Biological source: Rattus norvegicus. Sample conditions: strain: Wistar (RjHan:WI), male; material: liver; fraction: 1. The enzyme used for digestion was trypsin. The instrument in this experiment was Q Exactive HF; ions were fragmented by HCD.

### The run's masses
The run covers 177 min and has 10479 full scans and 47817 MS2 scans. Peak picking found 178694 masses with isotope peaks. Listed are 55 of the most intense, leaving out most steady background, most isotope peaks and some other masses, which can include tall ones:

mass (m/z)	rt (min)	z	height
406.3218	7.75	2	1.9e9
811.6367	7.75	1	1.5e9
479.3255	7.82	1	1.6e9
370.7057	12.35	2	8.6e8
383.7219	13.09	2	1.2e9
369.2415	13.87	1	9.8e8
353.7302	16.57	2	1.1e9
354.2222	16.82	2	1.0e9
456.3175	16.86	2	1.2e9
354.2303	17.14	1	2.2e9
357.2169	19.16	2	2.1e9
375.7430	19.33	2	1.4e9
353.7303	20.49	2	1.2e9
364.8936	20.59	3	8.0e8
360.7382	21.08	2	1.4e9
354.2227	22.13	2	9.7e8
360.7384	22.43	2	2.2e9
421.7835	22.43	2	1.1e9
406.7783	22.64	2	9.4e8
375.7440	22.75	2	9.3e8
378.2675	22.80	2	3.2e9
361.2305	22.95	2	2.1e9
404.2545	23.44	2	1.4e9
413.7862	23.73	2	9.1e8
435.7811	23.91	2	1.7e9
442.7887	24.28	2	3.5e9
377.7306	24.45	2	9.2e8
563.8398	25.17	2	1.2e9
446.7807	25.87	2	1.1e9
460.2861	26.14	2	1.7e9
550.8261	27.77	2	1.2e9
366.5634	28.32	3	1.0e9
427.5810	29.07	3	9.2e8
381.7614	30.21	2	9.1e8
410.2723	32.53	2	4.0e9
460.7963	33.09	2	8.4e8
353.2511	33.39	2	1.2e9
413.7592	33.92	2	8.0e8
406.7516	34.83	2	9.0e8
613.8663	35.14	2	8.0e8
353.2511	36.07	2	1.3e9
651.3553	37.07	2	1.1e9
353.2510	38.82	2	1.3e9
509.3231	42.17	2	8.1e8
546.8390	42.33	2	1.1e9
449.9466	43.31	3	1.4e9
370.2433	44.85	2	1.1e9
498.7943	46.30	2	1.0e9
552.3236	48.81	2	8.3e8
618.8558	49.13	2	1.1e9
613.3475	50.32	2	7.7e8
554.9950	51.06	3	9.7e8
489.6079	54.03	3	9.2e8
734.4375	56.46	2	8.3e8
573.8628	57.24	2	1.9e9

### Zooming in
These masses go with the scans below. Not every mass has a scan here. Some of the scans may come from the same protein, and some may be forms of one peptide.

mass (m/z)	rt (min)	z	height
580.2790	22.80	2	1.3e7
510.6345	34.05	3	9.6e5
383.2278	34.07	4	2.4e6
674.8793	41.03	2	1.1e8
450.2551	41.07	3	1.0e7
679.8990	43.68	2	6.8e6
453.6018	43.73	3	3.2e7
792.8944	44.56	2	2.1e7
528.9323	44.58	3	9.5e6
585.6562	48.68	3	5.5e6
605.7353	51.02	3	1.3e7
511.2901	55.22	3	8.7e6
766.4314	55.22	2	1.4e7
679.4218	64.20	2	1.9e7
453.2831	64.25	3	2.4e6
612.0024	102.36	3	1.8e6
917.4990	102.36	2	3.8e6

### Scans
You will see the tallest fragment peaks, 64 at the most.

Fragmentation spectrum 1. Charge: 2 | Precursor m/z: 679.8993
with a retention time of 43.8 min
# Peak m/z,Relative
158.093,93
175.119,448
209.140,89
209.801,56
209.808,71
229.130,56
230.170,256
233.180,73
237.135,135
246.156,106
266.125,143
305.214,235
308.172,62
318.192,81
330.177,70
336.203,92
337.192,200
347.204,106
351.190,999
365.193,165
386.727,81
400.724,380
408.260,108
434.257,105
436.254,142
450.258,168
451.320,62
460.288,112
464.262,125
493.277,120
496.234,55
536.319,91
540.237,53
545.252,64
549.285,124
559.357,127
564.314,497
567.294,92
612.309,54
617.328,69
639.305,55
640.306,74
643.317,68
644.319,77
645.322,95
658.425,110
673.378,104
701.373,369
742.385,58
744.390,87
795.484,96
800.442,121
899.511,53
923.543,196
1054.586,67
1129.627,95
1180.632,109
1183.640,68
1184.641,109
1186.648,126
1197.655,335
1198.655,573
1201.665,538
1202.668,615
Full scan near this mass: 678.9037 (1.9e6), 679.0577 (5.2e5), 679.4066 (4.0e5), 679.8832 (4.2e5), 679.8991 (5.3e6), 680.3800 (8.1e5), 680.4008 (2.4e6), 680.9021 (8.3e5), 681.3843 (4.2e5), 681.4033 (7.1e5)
Assignments:
158.093,y1-NH3
175.119,y1
229.130,y2-NH3
246.156,y2
266.125,internal GAH
305.214,tag ion
308.172,internal AHV
330.177,y3-NH3
336.203,internal HVV
347.204,y3
365.193,internal GAHV
400.724,b5++
408.260,a1
436.254,b1
450.258,b6++
460.288,y4
493.277,b2
536.319,a3
559.357,y5
564.314,b3
658.425,y6
673.378,a4
701.373,b4
795.484,y7
800.442,b5
899.511,b6
923.543,y9
Putative IDs:
  (+304.21)-MGAHVVLTAR	0.99

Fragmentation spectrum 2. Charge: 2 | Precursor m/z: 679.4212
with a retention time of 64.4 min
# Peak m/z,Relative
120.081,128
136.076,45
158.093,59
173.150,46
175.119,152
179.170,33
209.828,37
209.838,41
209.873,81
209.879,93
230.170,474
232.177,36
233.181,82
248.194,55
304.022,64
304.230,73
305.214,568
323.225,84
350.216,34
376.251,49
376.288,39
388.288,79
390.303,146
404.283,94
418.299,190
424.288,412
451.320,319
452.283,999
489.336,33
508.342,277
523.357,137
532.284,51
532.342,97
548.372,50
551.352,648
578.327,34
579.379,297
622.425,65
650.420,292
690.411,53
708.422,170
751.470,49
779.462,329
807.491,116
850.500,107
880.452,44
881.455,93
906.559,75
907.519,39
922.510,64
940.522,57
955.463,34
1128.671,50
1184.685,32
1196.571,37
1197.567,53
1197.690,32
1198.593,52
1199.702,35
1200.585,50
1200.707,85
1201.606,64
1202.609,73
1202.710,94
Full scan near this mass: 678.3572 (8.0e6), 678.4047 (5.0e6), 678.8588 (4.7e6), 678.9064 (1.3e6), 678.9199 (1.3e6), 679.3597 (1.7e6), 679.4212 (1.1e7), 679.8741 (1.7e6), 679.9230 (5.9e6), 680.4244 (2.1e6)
Assignments:
120.081,imm F
305.214,tag ion
424.288,a1
451.320,y1
452.283,b1
508.342,y2
523.357,a2
551.352,b2
579.379,y3
622.425,a3
650.420,b3
690.411,y4-H2O
708.422,y4
751.470,a4
779.462,b4
807.491,y5
850.500,b5
906.559,y6
907.519,b6
Putative IDs:
  (+304.21)-FVVEAGK(+304.21)	0.99

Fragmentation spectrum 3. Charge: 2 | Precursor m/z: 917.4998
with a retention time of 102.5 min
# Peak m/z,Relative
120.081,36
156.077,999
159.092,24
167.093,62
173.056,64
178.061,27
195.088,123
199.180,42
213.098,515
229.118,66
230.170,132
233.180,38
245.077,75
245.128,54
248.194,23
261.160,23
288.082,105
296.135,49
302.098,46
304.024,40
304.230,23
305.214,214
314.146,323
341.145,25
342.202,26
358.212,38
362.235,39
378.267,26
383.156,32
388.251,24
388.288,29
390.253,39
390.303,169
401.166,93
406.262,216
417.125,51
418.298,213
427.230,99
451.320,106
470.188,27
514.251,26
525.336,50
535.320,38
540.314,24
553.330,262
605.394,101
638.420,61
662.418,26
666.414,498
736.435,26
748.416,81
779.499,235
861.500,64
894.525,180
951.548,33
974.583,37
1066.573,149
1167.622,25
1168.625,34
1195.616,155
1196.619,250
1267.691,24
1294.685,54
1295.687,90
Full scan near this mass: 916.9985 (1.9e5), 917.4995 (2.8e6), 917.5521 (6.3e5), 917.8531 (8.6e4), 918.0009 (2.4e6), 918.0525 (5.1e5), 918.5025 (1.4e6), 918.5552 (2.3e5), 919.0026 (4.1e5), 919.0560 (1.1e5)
Assignments:
120.081,imm F
156.077,y1
173.056,internal DG
195.088,y2-H2O
213.098,y2
229.118,internal LD
245.077,internal DE
261.160,internal FL
288.082,internal DGD
296.135,y3-H2O
302.098,internal GDE
305.214,tag ion
314.146,y3
342.202,internal LLD
378.267,a1
401.166,internal LDGD
406.262,b1
417.125,internal DGDE
427.230,y4
525.336,a2
535.320,b2-H2O
540.314,y5
553.330,b2
638.420,a3
666.414,b3
779.499,b4
894.525,b5
951.548,b6
1066.573,b7
1167.622,a8
1168.625,a8 isotope
1195.616,b8
1294.685,b9
Putative IDs:
  (+304.21)-TFLLDGDEVIITGH	0.99

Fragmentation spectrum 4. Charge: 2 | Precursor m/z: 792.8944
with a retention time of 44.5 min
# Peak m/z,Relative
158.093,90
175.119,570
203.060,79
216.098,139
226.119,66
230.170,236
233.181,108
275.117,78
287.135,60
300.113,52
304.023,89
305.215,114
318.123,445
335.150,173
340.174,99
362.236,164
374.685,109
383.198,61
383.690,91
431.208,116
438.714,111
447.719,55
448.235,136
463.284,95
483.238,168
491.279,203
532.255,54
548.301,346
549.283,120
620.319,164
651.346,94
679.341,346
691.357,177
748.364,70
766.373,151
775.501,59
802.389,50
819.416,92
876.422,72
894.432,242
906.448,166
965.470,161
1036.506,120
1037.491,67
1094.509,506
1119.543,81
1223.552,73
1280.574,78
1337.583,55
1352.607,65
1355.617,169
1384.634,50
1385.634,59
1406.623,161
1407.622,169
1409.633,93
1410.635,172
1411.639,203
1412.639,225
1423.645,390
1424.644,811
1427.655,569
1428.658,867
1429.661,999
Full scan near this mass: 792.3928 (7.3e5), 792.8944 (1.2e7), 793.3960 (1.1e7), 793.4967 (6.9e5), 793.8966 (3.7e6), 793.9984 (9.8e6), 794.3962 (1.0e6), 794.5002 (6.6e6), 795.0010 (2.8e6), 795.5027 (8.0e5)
Assignments:
158.093,y1-NH3
175.119,y1
216.098,internal SQ
287.135,internal SQA
305.215,tag ion
318.123,y2-NH3
335.150,y2
362.236,b1
431.208,y3-NH3
448.235,y3
463.284,a2
491.279,b2
532.255,y4-NH3
548.301,b3
549.283,y4
620.319,y5
651.346,a4
679.341,b4
691.357,y6
748.364,b5-H2O
766.373,b5
802.389,y7-NH3
819.416,y7
876.422,b6-H2O
894.432,b6
906.448,y8
965.470,b7
1036.506,b8
1037.491,y9
1094.509,y10
1119.543,b9-H2O
1223.552,y11
Putative IDs:
  (+304.21)-GEGMSQAATIC(+57.02)R	0.99

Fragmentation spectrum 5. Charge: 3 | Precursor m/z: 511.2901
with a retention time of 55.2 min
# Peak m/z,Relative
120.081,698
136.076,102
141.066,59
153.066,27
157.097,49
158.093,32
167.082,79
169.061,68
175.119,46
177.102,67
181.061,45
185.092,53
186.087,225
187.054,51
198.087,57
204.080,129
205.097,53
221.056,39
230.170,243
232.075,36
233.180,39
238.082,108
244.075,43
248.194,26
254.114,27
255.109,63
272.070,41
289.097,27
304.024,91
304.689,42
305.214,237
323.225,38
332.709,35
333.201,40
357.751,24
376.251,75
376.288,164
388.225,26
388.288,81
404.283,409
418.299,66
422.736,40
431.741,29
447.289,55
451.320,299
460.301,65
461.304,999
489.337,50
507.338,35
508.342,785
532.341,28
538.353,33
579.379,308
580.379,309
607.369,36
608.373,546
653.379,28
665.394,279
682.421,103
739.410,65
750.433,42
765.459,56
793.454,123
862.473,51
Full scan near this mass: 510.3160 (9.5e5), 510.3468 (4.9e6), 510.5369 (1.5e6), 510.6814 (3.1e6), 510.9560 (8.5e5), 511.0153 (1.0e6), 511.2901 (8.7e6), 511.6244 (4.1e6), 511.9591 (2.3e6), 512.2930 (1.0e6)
Assignments:
120.081,imm F
158.093,internal GQ-CO
177.102,internal GF-CO
186.087,internal GQ
204.080,internal C(+57.02)A-CO
205.097,internal GF
232.075,internal C(+57.02)A
289.097,internal QC(+57.02)
305.214,tag ion
376.288,a1
404.283,b1
451.320,y1
461.304,b2
508.342,y2
579.379,y3
580.379,a3
608.373,b3
665.394,b4
739.410,y4
765.459,a5
793.454,b5
Putative IDs:
  (+304.21)-VGFGQC(+57.02)AGK(+304.21)	0.99

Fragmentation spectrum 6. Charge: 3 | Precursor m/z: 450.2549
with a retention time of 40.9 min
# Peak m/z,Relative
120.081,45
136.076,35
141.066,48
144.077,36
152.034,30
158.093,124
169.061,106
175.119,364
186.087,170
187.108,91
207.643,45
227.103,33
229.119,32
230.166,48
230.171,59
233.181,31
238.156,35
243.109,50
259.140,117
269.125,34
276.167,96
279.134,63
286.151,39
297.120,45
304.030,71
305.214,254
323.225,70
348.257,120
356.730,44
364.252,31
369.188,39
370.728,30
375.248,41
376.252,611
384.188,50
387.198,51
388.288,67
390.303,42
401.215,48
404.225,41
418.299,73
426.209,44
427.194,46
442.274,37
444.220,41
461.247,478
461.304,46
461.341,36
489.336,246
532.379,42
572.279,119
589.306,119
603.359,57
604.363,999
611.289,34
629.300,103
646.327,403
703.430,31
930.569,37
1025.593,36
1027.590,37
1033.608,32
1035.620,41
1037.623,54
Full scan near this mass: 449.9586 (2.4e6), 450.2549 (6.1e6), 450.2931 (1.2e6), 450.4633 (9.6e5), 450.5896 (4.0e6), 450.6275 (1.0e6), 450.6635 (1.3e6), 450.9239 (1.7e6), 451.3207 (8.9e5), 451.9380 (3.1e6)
Assignments:
158.093,y1-NH3
175.119,y1
186.087,internal GQ
229.119,internal ID
243.109,internal GQG
259.140,y2-NH3
276.167,y2
286.151,y5-H2O++
305.214,tag ion
348.257,a1
376.252,b1
387.198,y3-NH3
404.225,y3
444.220,y4-NH3
461.247,y4
461.341,a2
489.336,b2
572.279,y5-NH3
589.306,y5
604.363,b3
629.300,y6-NH3
646.327,y6
703.430,b4
Putative IDs:
  (+304.21)-AIDVGQGQTR	0.99

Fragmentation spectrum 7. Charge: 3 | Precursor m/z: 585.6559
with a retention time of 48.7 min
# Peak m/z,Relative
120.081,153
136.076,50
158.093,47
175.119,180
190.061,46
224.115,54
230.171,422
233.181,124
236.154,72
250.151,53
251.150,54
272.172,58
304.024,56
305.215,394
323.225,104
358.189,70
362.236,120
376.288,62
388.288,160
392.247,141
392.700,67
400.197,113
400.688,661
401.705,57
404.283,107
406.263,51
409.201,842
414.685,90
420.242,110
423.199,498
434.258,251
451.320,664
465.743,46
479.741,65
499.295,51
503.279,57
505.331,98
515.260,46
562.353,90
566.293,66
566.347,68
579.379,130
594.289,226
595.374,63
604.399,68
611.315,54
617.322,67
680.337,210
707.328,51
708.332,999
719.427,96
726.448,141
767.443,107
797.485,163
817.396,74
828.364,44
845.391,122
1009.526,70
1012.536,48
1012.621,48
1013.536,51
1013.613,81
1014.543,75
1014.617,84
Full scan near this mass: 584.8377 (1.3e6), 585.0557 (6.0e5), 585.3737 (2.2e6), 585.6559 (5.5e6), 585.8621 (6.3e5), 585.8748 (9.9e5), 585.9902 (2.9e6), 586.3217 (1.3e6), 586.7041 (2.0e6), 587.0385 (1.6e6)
Assignments:
120.081,imm F
251.150,internal HL
305.215,tag ion
406.263,a1
414.685,b4-NH3++
423.199,b4++
434.258,b1
451.320,y1
479.741,b5++
515.260,b6++
562.353,y2-NH3
566.293,a2
579.379,y2
594.289,b2
680.337,a3
708.332,b3
726.448,y3
797.485,y4
817.396,a4
828.364,b4-NH3
845.391,b4
Putative IDs:
  (+304.21)-EC(+57.02)NHLAFQK(+304.21)	0.99

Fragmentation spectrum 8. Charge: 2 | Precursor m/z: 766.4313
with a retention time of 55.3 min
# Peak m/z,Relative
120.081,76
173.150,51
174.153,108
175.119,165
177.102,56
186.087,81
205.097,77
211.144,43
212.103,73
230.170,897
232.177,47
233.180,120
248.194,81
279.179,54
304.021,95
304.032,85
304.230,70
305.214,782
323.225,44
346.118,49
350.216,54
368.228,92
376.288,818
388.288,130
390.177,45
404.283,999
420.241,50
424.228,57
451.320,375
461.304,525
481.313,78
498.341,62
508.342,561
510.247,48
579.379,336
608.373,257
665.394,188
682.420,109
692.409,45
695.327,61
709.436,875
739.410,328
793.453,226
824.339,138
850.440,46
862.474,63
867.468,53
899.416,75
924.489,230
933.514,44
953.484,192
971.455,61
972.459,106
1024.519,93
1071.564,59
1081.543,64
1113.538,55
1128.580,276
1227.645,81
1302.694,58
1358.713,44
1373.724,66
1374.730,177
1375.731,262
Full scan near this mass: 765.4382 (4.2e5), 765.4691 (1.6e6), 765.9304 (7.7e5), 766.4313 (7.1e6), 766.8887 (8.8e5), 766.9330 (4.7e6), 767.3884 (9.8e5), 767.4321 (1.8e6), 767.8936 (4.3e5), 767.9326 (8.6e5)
The same neutral mass as scan 5, in a different charge state and at about the same time. The peaks in common include that scan's b2, b3, b4, b5, y1, y2, y3 and y4.
Assignments:
120.081,imm F
177.102,internal GF-CO
186.087,internal GQ
205.097,internal GF
305.214,tag ion
346.118,internal GQC(+57.02)
376.288,a1
390.177,internal GFGQ
404.283,b1
451.320,y1
461.304,b2
508.342,y2
579.379,y3
608.373,b3
665.394,b4
739.410,y4
793.453,b5
850.440,y5-NH3
867.468,y5
924.489,y6
953.484,b6
1024.519,b7
1071.564,y7
1081.543,b8
1128.580,y8
Putative IDs:
  (+304.21)-VGFGQC(+57.02)AGK(+304.21)	0.99
Looks chimeric with: (+304.21)-DC(+57.02)EDPNPLIR (2+), giving y1 175.119, y4 498.341, y6 709.436, b4 824.339, y9 1113.538

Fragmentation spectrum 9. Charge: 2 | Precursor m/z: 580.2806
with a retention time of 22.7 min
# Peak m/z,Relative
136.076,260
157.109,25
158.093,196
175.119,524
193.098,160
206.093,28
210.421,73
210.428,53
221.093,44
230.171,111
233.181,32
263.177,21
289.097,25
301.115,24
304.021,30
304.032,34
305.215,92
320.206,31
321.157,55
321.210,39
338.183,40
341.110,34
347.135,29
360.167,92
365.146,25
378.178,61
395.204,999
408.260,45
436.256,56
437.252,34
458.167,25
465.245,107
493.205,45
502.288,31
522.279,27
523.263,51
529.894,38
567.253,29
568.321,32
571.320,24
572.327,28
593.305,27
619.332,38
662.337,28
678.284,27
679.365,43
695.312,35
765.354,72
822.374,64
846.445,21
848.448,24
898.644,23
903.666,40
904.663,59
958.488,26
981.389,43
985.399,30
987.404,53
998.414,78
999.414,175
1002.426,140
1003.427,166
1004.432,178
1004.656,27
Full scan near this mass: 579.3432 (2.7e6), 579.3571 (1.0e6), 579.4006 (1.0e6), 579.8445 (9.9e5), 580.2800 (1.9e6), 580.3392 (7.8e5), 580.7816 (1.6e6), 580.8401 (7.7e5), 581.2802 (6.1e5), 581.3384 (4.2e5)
Assignments:
136.076,imm Y
157.109,y1-H2O
158.093,y1-NH3
175.119,y1
193.098,internal GY-CO
221.093,internal GY
301.115,internal QGD
305.215,tag ion
321.157,y2-NH3
338.183,y2
378.178,y3-NH3
395.204,y3
437.252,a1
465.245,b1
493.205,y4-NH3
567.253,y5
593.305,b2
678.284,y6-NH3
695.312,y6
765.354,b4
822.374,b5
Putative IDs:
  (+304.21)-C(+57.02)QGDGYR	0.95

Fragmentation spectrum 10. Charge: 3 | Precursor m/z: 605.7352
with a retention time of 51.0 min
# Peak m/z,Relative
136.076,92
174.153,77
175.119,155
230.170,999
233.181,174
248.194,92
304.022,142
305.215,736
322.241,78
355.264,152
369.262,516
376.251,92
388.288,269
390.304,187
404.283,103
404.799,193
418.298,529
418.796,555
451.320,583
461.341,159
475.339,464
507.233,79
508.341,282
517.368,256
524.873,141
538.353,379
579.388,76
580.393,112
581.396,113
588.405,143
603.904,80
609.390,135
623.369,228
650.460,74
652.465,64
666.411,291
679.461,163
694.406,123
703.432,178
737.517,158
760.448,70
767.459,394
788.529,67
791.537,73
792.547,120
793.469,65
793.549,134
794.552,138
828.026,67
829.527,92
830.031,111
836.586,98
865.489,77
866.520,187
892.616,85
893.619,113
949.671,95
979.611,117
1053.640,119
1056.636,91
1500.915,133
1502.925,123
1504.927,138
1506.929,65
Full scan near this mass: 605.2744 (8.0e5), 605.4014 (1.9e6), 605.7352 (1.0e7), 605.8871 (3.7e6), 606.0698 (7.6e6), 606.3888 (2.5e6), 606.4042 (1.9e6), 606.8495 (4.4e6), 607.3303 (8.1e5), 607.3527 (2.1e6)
Assignments:
305.215,tag ion
369.262,b1++
418.796,b2++
451.320,y1
475.339,b3++
524.873,b4++
538.353,y2
603.904,b6++
609.390,y3
666.411,y4
737.517,b1
767.459,y5
836.586,b2
866.520,y6
949.671,b3
979.611,y7
Putative IDs:
  (+304.21)-K(+304.21)VIVTGASK(+304.21)	0.99

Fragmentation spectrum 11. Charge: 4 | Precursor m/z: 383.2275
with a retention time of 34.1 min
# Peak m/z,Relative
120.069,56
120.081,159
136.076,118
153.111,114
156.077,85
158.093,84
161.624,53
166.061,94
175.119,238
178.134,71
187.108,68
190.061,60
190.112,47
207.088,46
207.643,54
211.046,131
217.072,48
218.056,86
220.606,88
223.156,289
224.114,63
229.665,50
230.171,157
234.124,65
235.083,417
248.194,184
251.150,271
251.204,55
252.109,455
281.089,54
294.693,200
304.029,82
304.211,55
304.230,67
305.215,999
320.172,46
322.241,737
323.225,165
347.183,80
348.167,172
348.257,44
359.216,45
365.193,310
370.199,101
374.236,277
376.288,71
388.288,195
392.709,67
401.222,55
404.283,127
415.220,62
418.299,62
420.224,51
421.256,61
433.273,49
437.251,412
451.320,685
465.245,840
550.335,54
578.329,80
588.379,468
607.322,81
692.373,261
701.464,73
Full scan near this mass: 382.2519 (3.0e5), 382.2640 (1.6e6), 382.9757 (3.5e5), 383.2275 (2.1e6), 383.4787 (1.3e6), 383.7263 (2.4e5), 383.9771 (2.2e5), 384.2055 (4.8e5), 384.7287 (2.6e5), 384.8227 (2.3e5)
Assignments:
294.693,y2++
305.215,tag ion
365.193,internal INH
415.220,b4++
437.251,a1
451.320,y1
465.245,b1
550.335,a2
578.329,b2
588.379,y2
692.373,b3
701.464,y3
Putative IDs:
  (+304.21)-C(+57.02)INHLHK(+304.21)	0.99

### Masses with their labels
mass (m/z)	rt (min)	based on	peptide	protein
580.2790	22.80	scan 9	(+304.21)-C(+57.02)QGDGYR	Fah
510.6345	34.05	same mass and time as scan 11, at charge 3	(+304.21)-C(+57.02)INHLHK(+304.21)	Safb
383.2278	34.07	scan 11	(+304.21)-C(+57.02)INHLHK(+304.21)	Safb
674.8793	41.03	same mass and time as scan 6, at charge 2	(+304.21)-AIDVGQGQTR	Fah
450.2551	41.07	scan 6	(+304.21)-AIDVGQGQTR	Fah
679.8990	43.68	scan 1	(+304.21)-MGAHVVLTAR	Hsd11b1
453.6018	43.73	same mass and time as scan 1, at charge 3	(+304.21)-MGAHVVLTAR	Hsd11b1
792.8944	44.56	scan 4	(+304.21)-GEGMSQAATIC(+57.02)R	Fah
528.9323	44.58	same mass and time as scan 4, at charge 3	(+304.21)-GEGMSQAATIC(+57.02)R	Fah
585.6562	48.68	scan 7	(+304.21)-EC(+57.02)NHLAFQK(+304.21)	Naxd
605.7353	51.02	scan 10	(+304.21)-K(+304.21)VIVTGASK(+304.21)	Hsd11b1
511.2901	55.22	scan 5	(+304.21)-VGFGQC(+57.02)AGK(+304.21)	Fah
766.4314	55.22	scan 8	(+304.21)-VGFGQC(+57.02)AGK(+304.21)	Fah
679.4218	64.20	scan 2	(+304.21)-FVVEAGK(+304.21)	Hsd11b1
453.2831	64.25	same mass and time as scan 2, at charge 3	(+304.21)-FVVEAGK(+304.21)	Hsd11b1
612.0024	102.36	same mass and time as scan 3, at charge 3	(+304.21)-TFLLDGDEVIITGH	Fah
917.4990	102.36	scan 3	(+304.21)-TFLLDGDEVIITGH	Fah

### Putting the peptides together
- Scans 1, 2 and 10: 3 peptides of 11-beta-hydroxysteroid dehydrogenase 1 (Hsd11b1, P16232). These scans cover residues 32-40, 53-62 and 98-104 of its 288 residues.
- Scans 3, 4, 5, 6, 8 and 9: 5 peptides of Fumarylacetoacetase (Fah, P25093). These scans cover residues 305-316 and 372-411 of its 419 residues.